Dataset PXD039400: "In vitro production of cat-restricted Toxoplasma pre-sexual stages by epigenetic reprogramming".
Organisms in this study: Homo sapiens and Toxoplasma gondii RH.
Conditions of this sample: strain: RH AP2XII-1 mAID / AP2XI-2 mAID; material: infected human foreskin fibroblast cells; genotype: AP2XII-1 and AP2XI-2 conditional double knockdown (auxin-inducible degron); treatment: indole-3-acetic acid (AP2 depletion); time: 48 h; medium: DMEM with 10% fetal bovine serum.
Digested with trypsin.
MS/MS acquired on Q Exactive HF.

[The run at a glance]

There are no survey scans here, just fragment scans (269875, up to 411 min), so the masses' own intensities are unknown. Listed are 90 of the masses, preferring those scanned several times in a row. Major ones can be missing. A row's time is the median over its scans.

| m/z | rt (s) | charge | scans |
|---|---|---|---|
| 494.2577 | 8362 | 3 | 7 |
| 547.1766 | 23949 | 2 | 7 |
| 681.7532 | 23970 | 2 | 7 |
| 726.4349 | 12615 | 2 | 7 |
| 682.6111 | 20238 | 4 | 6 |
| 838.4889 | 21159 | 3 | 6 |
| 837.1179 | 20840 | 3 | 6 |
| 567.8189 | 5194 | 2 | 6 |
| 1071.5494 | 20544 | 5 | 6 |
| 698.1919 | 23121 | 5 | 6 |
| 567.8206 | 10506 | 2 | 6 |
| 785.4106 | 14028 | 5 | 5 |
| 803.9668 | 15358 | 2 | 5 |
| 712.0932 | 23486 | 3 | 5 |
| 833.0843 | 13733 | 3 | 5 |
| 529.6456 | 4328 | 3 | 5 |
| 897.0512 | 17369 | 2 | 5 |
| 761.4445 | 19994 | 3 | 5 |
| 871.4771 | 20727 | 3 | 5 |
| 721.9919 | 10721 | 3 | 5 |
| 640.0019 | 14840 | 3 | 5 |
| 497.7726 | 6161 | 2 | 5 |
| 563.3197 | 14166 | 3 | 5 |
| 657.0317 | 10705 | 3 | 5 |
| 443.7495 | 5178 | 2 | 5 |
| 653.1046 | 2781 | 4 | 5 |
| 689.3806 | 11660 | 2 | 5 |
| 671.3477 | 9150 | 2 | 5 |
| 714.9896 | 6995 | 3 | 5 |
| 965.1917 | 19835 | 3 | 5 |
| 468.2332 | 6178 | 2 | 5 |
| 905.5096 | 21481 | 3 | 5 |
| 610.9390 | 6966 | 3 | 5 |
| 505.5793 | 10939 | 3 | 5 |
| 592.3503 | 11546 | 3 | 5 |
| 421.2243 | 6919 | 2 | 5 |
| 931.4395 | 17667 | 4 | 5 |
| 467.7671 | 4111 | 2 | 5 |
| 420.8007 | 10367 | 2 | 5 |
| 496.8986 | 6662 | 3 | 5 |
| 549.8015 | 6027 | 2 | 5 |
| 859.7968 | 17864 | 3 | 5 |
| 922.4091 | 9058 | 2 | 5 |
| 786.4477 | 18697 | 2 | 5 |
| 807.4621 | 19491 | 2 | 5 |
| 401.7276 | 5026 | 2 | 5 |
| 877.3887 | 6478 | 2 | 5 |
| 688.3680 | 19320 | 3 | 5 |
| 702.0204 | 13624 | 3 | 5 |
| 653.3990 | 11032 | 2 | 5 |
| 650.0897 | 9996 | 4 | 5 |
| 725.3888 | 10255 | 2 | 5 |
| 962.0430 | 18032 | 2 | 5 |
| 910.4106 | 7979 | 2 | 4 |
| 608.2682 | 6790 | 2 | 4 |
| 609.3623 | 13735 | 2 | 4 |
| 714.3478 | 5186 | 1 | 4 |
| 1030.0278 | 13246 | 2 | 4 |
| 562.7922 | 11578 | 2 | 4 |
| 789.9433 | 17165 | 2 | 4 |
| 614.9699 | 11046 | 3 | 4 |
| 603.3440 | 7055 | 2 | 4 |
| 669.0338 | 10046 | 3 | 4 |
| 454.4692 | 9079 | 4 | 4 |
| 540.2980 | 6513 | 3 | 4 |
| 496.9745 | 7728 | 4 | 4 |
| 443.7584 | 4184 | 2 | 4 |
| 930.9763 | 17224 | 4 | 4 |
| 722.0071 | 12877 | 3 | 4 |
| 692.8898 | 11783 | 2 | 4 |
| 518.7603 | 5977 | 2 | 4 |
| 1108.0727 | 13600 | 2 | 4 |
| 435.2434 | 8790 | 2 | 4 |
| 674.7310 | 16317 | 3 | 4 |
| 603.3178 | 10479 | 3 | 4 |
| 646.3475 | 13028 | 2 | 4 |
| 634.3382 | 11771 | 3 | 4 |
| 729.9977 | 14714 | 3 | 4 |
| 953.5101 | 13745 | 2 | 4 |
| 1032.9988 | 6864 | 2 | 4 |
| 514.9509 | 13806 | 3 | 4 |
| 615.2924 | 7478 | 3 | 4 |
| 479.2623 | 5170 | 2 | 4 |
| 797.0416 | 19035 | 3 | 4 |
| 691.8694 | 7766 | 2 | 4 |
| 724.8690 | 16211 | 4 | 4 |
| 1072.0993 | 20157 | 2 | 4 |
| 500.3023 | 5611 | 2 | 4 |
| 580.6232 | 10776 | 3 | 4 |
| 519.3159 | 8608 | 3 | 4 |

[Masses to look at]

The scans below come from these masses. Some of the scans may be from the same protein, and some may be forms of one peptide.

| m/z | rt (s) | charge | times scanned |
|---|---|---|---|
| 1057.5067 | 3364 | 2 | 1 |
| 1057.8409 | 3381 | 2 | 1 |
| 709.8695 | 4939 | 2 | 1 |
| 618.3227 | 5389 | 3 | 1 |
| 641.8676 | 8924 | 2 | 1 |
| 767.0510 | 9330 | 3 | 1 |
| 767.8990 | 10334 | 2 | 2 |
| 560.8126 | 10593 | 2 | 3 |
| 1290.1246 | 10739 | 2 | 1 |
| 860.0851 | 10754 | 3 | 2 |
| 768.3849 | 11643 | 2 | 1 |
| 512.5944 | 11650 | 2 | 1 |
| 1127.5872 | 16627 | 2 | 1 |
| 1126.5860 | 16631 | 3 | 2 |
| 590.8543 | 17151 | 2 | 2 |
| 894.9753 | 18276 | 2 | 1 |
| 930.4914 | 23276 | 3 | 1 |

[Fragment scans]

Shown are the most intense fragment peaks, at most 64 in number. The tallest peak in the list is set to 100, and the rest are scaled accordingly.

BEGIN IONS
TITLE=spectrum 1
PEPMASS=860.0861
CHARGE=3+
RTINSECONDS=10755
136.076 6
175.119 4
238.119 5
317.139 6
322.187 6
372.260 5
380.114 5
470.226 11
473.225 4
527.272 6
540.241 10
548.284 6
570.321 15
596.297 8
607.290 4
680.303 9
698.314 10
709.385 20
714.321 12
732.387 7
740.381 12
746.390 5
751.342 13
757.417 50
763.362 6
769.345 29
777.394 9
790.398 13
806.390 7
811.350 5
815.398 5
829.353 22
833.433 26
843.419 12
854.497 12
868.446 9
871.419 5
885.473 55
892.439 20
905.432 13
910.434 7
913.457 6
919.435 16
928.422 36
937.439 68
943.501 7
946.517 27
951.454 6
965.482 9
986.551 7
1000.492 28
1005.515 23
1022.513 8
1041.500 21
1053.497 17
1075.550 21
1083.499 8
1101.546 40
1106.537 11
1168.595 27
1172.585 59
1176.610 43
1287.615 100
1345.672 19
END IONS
Top hit: APAGDGAASAPAPASVDATDQPWWLR
Probability: 0.90
Other possibilities: none in contention
Explained peaks:
175.119 → y1
757.417 → y5
885.473 → y6
1000.492 → y7
1101.546 → y8
1172.585 → y9
1287.615 → y10
540.241 → b7
698.314 → b9
769.345 → b10
937.439 → b12
740.381 → y5-17
868.446 → y6-17
680.303 → b9-18
751.342 → b10-18
919.435 → b12-18
470.226 → int(PASVD)

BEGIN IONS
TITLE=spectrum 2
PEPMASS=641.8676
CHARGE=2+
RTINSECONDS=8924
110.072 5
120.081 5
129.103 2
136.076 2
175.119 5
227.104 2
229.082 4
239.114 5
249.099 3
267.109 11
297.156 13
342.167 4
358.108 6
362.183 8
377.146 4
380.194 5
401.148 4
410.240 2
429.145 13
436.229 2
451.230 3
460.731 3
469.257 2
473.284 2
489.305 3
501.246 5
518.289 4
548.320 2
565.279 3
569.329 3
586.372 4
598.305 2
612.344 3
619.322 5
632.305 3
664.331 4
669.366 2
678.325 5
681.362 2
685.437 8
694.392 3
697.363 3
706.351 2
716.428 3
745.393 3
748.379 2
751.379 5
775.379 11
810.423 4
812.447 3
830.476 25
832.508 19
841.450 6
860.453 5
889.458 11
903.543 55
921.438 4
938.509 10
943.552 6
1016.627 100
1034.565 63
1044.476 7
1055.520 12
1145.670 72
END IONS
Top hit: HEIAFVLGQLR
Probability: 0.99
Other possibilities: none in contention
Explained peaks:
175.119 → y1
473.284 → y4
586.372 → y5
685.437 → y6
832.508 → y7
903.543 → y8
1016.627 → y9
1145.670 → y10
267.109 → b2
380.194 → b3
451.230 → b4
598.305 → b5
697.363 → b6
249.099 → b2-18
362.183 → b3-18
239.114 → a2
110.072 → imm H
120.081 → imm F

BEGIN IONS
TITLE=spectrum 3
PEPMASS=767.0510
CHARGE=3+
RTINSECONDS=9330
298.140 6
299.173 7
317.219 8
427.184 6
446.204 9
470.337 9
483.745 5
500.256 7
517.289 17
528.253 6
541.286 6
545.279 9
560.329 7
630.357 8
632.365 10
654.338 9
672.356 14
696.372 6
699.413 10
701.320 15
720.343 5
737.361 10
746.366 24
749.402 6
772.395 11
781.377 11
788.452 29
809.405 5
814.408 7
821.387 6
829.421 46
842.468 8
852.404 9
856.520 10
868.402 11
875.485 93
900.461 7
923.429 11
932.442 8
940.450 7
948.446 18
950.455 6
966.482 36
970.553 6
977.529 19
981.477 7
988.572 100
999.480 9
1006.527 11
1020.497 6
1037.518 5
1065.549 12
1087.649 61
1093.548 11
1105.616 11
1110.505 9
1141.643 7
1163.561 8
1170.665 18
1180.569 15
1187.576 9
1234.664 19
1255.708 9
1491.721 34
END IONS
Top hit: HEATYVLGQLGC(cam)QDAGEPLLK
Probability: 0.90
Other possibilities: none in contention
Explained peaks:
470.337 → y4
842.468 → y8
1187.576 → y11
701.320 → b6
814.408 → b7
999.480 → b9
500.256 → b9^2
1020.497 → b19^2
981.477 → b9-18
720.343 → b13-18^2
Likely co-fragmented peptide: LGQM(ox)VLSGVDTVLGK (2+), giving b3 299.173, y3 317.219, b5 545.279, y6 632.365, y8 788.452, y9 875.485, y10 988.572

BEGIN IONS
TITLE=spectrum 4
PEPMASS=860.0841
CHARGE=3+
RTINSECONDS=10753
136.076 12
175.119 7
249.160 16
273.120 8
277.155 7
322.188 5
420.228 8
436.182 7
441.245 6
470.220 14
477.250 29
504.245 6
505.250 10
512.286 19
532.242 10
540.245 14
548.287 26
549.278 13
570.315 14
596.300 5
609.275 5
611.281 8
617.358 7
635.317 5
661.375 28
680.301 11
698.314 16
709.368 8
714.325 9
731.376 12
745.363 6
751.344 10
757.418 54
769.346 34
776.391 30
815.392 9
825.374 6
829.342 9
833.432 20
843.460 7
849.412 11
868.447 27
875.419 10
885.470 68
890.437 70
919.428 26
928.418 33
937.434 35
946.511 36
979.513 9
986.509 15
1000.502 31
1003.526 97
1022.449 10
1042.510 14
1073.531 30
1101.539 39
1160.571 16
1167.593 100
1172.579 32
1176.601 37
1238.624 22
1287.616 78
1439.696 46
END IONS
The same precursor as scan 1 and at about the same time. Shared peaks include that scan's b12, y1, y5, y6, y7, y8, y9 and y10.
Top hit: APAGDGAASAPAPASVDATDQPWWLR
Probability: 0.90
Other possibilities: none in contention
Explained peaks:
175.119 → y1
757.418 → y5
885.470 → y6
1000.502 → y7
1101.539 → y8
1172.579 → y9
1287.616 → y10
540.245 → b7
611.281 → b8
698.314 → b9
769.346 → b10
937.434 → b12
868.447 → y6-17
680.301 → b9-18
751.344 → b10-18
919.428 → b12-18
470.220 → int(PWW)

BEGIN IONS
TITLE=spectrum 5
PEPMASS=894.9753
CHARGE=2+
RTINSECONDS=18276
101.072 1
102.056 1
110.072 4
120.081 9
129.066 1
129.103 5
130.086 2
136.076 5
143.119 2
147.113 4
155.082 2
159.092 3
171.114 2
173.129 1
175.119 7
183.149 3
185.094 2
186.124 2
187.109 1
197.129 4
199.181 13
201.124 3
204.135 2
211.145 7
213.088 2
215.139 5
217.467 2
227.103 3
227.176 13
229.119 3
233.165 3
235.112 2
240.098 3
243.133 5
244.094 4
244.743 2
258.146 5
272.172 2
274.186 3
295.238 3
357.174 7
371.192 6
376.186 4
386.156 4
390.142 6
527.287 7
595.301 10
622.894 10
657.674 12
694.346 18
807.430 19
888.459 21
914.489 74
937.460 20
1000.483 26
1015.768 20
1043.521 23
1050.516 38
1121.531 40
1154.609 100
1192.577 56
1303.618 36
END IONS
Top hit: LLLEQAANEIW(diox)ESIK
Probability: 0.80
Other possibilities: none in contention
Explained peaks:
147.113 → y1
694.346 → y5
807.430 → y6
1050.516 → y8
1121.531 → y9
1192.577 → y10
227.176 → b2
129.103 → y1-18
130.086 → y1-17
1303.618 → y11-17
199.181 → a2
371.192 → int(LEQ)
101.072 → imm Q
102.056 → imm E
159.092 → imm W

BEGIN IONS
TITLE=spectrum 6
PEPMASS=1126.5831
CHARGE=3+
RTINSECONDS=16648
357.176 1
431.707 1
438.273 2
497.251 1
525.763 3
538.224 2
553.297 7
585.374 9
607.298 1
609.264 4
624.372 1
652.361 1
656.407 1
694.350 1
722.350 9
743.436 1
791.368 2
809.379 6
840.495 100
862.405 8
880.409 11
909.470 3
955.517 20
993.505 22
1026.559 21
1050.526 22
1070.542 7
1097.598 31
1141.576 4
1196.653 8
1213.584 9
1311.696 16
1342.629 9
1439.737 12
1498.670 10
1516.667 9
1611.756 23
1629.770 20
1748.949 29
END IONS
Top hit: HEAAEALSALGYESSLPVLQDVAADPSAPLTVR
Probability: 0.99
Other possibilities: none in contention
Explained peaks:
585.374 → y5
656.407 → y6
743.436 → y7
840.495 → y8
955.517 → y9
1026.559 → y10
1097.598 → y11
1196.653 → y12
1311.696 → y13
1439.737 → y14
1748.949 → y17
538.224 → b5
609.264 → b6
722.350 → b7
809.379 → b8
880.409 → b9
993.505 → b10
497.251 → b10^2
1050.526 → b11
525.763 → b11^2
1213.584 → b12
607.298 → b12^2
1342.629 → b13
1516.667 → b15
1629.770 → b16
791.368 → b8-18
862.405 → b9-18
431.707 → b9-18^2
1498.670 → b15-18
1611.756 → b16-18
694.350 → a7
357.176 → int(LQD)
438.273 → int(PVLQ)
553.297 → int(PVLQD)

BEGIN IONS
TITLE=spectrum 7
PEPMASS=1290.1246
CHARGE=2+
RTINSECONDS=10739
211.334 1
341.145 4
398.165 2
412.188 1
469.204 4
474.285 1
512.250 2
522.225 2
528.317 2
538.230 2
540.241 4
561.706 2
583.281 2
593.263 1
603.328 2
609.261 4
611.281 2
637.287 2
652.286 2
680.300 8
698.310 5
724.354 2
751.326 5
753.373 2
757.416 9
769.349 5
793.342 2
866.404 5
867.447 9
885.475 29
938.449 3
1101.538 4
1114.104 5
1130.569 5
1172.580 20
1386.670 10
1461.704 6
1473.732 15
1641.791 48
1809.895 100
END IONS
Top hit: APAGDGAASAPAPASVDATDQPWWLR via the M+1 peak
Probability: 0.99
Other possibilities: none in contention
Explained peaks:
474.285 → y3
757.416 → y5
885.475 → y6
1101.538 → y8
1172.580 → y9
1386.670 → y11
1473.732 → y12
1641.791 → y14
1809.895 → y16
412.188 → b5
469.204 → b6
540.241 → b7
611.281 → b8
698.310 → b9
769.349 → b10
866.404 → b11
522.225 → b7-18
593.263 → b8-18
680.300 → b9-18
751.326 → b10-18
512.250 → a7
583.281 → a8
341.145 → int(DQP)
398.165 → int(PAGDG)

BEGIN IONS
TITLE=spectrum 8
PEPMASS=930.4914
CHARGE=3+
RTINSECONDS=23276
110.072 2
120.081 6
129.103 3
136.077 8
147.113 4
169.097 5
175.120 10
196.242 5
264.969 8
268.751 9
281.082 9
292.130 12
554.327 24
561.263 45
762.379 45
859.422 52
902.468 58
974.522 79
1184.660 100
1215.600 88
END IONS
Top hit: VLPAVHEDLPIYQVLAELLDAEGER
Probability: 0.85
Other possibilities: none in contention
Explained peaks:
175.120 → y1
561.263 → y5
902.468 → y8
1215.600 → y11
974.522 → b9
1184.660 → b11
169.097 → int(PA)
292.130 → int(YQ)
110.072 → imm H
136.077 → imm Y

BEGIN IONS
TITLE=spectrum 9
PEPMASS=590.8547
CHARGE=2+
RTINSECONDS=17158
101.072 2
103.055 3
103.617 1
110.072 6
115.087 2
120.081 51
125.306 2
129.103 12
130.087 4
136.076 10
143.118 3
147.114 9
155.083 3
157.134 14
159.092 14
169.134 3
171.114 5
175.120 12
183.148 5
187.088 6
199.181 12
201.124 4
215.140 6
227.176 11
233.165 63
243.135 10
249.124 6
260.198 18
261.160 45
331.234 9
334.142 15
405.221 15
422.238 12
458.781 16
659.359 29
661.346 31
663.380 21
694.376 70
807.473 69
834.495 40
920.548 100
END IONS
Top hit: FLLLTFADLK
Probability: 0.98
Other possibilities: none in contention
Explained peaks:
147.114 → y1
260.198 → y2
694.376 → y6
807.473 → y7
920.548 → y8
261.160 → b2
129.103 → y1-18
130.087 → y1-17
233.165 → a2
199.181 → int(LL-28)
215.140 → int(LT)
227.176 → int(LL)
249.124 → int(TF)
334.142 → int(FAD)
120.081 → imm F

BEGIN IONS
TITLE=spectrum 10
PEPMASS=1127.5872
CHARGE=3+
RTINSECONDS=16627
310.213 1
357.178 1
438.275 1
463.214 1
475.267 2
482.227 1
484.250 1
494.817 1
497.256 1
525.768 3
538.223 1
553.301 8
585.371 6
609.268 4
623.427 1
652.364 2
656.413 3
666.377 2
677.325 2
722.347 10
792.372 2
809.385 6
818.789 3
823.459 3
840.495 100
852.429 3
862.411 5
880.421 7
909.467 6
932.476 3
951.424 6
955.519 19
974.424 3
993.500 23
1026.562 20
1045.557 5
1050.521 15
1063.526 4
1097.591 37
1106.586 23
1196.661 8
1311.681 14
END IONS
Top hit: HEAAEALSALGYESSLPVLQDVAADPSAPLTVR via the M+3 peak
Probability: 0.90
Other possibilities: none in contention
Explained peaks:
585.371 → y5
656.413 → y6
840.495 → y8
955.519 → y9
1026.562 → y10
1097.591 → y11
1196.661 → y12
1311.681 → y13
538.223 → b5
609.268 → b6
722.347 → b7
809.385 → b8
880.421 → b9
993.500 → b10
497.256 → b10^2
1050.521 → b11
525.768 → b11^2
823.459 → y8-17
862.411 → b9-18
310.213 → int(LPV)
357.178 → int(LQD)
438.275 → int(PVLQ)
553.301 → int(PVLQD)
652.364 → int(PVLQDV)

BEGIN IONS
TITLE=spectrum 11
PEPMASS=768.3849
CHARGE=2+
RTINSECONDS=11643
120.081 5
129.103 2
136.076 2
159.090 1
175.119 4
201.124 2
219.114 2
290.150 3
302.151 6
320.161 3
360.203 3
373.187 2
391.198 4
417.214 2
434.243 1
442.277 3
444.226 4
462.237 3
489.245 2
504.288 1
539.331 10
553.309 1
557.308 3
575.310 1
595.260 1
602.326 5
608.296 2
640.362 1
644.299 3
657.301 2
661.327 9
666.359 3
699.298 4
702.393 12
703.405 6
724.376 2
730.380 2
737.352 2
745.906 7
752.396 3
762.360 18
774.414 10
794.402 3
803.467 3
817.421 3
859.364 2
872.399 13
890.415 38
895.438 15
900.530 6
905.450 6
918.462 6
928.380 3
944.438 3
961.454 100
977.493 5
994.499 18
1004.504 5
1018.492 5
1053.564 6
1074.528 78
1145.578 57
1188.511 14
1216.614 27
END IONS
Top hit: ATFAALAQC(cam)LENAR
Probability: 0.98
Other possibilities: none in contention
Explained peaks:
175.119 → y1
360.203 → y3
489.245 → y4
602.326 → y5
762.360 → y6
890.415 → y7
961.454 → y8
1074.528 → y9
1145.578 → y10
1216.614 → y11
320.161 → b3
391.198 → b4
462.237 → b5
774.414 → b8
872.399 → y7-18
944.438 → y8-17
302.151 → b3-18
373.187 → b4-18
444.226 → b5-18
557.308 → b6-18
434.243 → a5
219.114 → int(FA)
290.150 → int(FAA)
120.081 → imm F
Likely co-fragmented peptide: VESGHFSDSEILVMLGQNGTGK (3+), giving b6 657.301, y7 661.327, b8 859.364, y9 905.450

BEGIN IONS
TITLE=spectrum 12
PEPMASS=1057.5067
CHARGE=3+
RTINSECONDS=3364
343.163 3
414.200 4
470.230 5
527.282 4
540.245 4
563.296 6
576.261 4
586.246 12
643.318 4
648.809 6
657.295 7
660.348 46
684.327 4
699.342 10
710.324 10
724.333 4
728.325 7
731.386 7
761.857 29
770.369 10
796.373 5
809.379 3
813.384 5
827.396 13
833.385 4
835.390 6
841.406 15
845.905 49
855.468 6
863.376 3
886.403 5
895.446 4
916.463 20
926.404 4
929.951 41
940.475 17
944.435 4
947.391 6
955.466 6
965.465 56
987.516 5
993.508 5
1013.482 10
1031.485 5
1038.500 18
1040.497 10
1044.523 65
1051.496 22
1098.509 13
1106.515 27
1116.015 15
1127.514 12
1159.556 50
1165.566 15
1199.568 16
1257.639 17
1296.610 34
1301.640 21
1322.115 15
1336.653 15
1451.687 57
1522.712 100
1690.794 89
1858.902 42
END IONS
Top hit: IPSASAGDAAVQGDAPAPAPEHDGAANAPPQYR via the M+1 peak
Probability: 0.98
Other possibilities: none in contention
Explained peaks:
563.296 → y4
660.348 → y5
731.386 → y6
916.463 → y8
987.516 → y9
1044.523 → y10
1159.556 → y11
1296.610 → y12
648.809 → y12^2
1522.712 → y14
761.857 → y14^2
1690.794 → y16
845.905 → y16^2
1858.902 → y18
929.951 → y18^2
965.465 → y19^2
1051.496 → y21^2
1322.115 → y27^2
527.282 → b6
699.342 → b8
770.369 → b9
841.406 → b10
940.475 → b11
1127.514 → b25^2
643.318 → y5-17
1106.515 → y22-18^2
343.163 → int(PSAS)
414.200 → int(PSASA)

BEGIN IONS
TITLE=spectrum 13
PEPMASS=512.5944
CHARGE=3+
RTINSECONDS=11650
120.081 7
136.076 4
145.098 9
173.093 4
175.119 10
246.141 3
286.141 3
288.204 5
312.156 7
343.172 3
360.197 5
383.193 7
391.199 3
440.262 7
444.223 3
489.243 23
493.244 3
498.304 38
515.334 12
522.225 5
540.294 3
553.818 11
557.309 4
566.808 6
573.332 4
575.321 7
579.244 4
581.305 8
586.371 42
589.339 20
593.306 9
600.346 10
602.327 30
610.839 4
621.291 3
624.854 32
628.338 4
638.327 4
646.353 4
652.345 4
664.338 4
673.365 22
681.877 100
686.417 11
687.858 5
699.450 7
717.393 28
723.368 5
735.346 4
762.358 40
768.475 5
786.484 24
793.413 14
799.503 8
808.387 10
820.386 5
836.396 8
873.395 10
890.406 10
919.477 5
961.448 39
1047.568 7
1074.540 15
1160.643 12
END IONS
Same neutral mass as scan 11, in a different charge state and at about the same time. Shared peaks include that scan's b4, y1, y3, y4, y5, y6, y8 and y9.
Top hit: ATFAALAQC(cam)LENAR
Probability: 0.99
Other possibilities: none in contention
Explained peaks:
175.119 → y1
360.197 → y3
489.243 → y4
602.327 → y5
762.358 → y6
961.448 → y8
1074.540 → y9
173.093 → b2
391.199 → b4
575.321 → b6
646.353 → b7
343.172 → y3-17
873.395 → y7-17
444.223 → b5-18
557.309 → b6-18
145.098 → a2
120.081 → imm F

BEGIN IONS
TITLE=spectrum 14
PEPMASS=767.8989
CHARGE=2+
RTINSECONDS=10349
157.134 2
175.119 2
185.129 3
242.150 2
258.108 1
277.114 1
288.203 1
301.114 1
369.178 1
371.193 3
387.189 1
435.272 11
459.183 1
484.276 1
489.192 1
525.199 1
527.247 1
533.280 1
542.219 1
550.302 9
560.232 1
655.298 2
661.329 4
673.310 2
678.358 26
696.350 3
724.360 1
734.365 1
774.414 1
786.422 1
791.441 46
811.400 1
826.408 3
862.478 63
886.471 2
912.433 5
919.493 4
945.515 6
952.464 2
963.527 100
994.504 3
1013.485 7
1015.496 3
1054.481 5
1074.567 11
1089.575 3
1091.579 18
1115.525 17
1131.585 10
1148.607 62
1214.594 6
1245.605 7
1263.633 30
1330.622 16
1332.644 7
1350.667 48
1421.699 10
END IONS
Top hit: LASDGQTALQDFLR
Probability: 0.99
Other possibilities: none in contention
Explained peaks:
175.119 → y1
288.203 → y2
435.272 → y3
550.302 → y4
678.358 → y5
791.441 → y6
862.478 → y7
963.527 → y8
1091.579 → y9
1148.607 → y10
1263.633 → y11
1350.667 → y12
1421.699 → y13
185.129 → b2
387.189 → b4
673.310 → b7
661.329 → y5-17
774.414 → y6-17
945.515 → y8-18
1074.567 → y9-17
1131.585 → y10-17
369.178 → b4-18
157.134 → a2
242.150 → int(LQ)
301.114 → int(DGQ)

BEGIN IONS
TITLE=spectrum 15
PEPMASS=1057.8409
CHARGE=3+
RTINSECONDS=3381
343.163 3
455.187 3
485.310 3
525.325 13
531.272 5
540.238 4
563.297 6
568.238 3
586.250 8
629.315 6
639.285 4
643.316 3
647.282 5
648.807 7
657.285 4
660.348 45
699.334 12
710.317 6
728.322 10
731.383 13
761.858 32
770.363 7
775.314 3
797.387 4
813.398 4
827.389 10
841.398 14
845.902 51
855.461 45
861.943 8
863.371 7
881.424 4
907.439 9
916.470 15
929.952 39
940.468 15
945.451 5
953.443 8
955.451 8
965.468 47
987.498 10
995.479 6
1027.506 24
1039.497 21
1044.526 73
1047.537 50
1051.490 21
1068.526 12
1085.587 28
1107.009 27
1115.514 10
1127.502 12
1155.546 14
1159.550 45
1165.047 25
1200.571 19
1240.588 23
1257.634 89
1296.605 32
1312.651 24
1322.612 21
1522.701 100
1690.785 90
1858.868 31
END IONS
Top hit: IPSASAGDAAVQGDAPAPAPEHDGAANAPPQYR via the M+2 peak
Probability: 0.99
Other possibilities: none in contention
Explained peaks:
563.297 → y4
660.348 → y5
731.383 → y6
916.470 → y8
987.498 → y9
1044.526 → y10
1159.550 → y11
1296.605 → y12
648.807 → y12^2
1522.701 → y14
761.858 → y14^2
797.387 → y15^2
1690.785 → y16
845.902 → y16^2
881.424 → y17^2
1858.868 → y18
929.952 → y18^2
965.468 → y19^2
1051.490 → y21^2
1115.514 → y22^2
1165.047 → y23^2
1200.571 → y24^2
699.334 → b8
770.363 → b9
841.398 → b10
940.468 → b11
1068.526 → b12
1240.588 → b14
1127.502 → b25^2
643.316 → y5-17
1027.506 → y10-17
1107.009 → y22-17^2
343.163 → int(PSAS)
647.282 → int(PAPEHD)

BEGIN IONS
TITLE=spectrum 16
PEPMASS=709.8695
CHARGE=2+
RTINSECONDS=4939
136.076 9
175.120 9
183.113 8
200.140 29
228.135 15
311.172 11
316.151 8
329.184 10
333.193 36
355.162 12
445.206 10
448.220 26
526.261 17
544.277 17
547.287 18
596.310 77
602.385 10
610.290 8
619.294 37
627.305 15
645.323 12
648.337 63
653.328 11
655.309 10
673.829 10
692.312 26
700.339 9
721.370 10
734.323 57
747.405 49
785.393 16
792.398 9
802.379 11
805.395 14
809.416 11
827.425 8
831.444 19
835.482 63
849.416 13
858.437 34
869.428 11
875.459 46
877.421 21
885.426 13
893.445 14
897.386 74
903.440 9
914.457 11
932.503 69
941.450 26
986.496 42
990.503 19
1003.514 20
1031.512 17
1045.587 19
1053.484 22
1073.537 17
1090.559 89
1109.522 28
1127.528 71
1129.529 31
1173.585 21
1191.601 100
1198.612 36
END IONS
Top hit: NLTSQQVTVDWK
Probability: 0.99
Other possibilities: none in contention
Explained peaks:
333.193 → y2
448.220 → y3
547.287 → y4
648.337 → y5
747.405 → y6
875.459 → y7
1003.514 → y8
1090.559 → y9
1191.601 → y10
596.310 → y10^2
228.135 → b2
329.184 → b3
544.277 → b5
858.437 → y7-17
986.496 → y8-17
1073.537 → y9-17
1173.585 → y10-18
311.172 → b3-18
526.261 → b5-18
655.309 → b6-17
200.140 → a2
316.151 → int(TVD)
445.206 → int(TSQQ)

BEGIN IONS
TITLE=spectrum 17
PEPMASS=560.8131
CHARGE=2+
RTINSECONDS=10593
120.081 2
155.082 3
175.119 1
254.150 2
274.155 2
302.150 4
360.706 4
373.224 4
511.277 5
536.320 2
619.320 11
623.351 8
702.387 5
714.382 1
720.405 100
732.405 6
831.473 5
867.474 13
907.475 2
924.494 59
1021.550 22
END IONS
Top hit: VPGFPSLTFR
Probability: 0.99
Other possibilities: none in contention
Explained peaks:
175.119 → y1
536.320 → y4
623.351 → y5
720.405 → y6
360.706 → y6^2
867.474 → y7
924.494 → y8
1021.550 → y9
511.277 → y9^2
254.150 → b3
907.475 → y8-17
155.082 → int(PG)
302.150 → int(PGF)
120.081 → imm F

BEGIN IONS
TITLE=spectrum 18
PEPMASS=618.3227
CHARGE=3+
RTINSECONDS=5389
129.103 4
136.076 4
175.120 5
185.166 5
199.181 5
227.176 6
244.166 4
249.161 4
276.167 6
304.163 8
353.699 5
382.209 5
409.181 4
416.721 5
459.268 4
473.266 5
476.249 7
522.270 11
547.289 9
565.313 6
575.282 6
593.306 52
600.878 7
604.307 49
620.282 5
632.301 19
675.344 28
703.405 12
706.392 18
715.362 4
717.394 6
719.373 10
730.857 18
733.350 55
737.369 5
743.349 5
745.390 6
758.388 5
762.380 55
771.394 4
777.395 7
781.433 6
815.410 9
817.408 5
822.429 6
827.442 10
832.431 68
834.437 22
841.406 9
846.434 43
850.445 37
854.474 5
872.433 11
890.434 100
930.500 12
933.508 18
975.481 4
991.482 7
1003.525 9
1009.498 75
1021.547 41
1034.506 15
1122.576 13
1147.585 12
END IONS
Top hit: HEAALALGSLGASAGAAETR
Probability: 0.99
Other possibilities: none in contention
Explained peaks:
175.120 → y1
276.167 → y2
476.249 → y4
547.289 → y5
604.307 → y6
675.344 → y7
762.380 → y8
890.434 → y10
1003.525 → y11
1147.585 → y13
409.181 → b4
522.270 → b5
593.306 → b6
706.392 → b7
353.699 → b7^2
382.209 → b8^2
850.445 → b9
815.410 → y9-18
872.433 → y10-18
832.431 → b9-18
416.721 → b9-18^2
473.266 → b10-18^2
565.313 → a6

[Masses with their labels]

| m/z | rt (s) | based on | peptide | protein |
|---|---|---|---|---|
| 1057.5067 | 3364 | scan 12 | IPSASAGDAAVQGDAPAPAPEHDGAANAPPQYR via the M+1 peak | HEAT repeat-containing protein (A0A125YSE0) |
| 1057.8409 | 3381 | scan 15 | IPSASAGDAAVQGDAPAPAPEHDGAANAPPQYR via the M+2 peak | HEAT repeat-containing protein (A0A125YSE0) |
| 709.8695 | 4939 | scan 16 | NLTSQQVTVDWK | Uncharacterized protein (A0A125YNS9) |
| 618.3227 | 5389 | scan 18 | HEAALALGSLGASAGAAETR | HEAT repeat-containing protein (A0A125YSE0) |
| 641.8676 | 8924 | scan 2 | HEIAFVLGQLR | HEAT repeat-containing protein (A0A125YSE0) |
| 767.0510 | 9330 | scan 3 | HEATYVLGQLGC(cam)QDAGEPLLK | HEAT repeat-containing protein (A0A125YSE0) |
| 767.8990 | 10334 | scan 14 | LASDGQTALQDFLR | Uncharacterized protein (A0A125YNS9) |
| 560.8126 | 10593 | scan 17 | VPGFPSLTFR | Uncharacterized protein (A0A125YNS9) |
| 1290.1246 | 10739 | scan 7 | APAGDGAASAPAPASVDATDQPWWLR via the M+1 peak | HEAT repeat-containing protein (A0A125YSE0) |
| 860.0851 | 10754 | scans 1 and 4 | APAGDGAASAPAPASVDATDQPWWLR | HEAT repeat-containing protein (A0A125YSE0) |
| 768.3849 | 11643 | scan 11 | ATFAALAQC(cam)LENAR | HEAT repeat-containing protein (A0A125YSE0) |
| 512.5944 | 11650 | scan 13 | ATFAALAQC(cam)LENAR | HEAT repeat-containing protein (A0A125YSE0) |
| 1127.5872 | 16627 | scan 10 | HEAAEALSALGYESSLPVLQDVAADPSAPLTVR via the M+3 peak | HEAT repeat-containing protein (A0A125YSE0) |
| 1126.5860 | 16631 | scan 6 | HEAAEALSALGYESSLPVLQDVAADPSAPLTVR | HEAT repeat-containing protein (A0A125YSE0) |
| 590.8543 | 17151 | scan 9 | FLLLTFADLK | ATG7 |
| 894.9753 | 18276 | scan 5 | LLLEQAANEIW(diox)ESIK (uncertain) | ATG7, if the peptide is right |
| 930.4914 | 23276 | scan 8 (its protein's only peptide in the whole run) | VLPAVHEDLPIYQVLAELLDAEGER | HIT zinc finger domain-containing protein (B9QIS0) (rests on one peptide) |

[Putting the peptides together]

- Scans 1, 2, 3, 4, 6, 7, 10, 11, 12, 13, 15 and 18: 7 peptides of HEAT repeat-containing protein (TGVEG_290340, A0A125YSE0, Toxoplasma gondii). These scans cover residues 103-123, 136-168, 186-211, 289-332, 354-367 and 374-393 of its 442 residues.
- Scans 14, 16 and 17: 3 peptides of Uncharacterized protein (BN1205_063940, A0A125YNS9, Toxoplasma gondii). These scans cover residues 3-12, 56-69 and 72-83 of its 93 residues.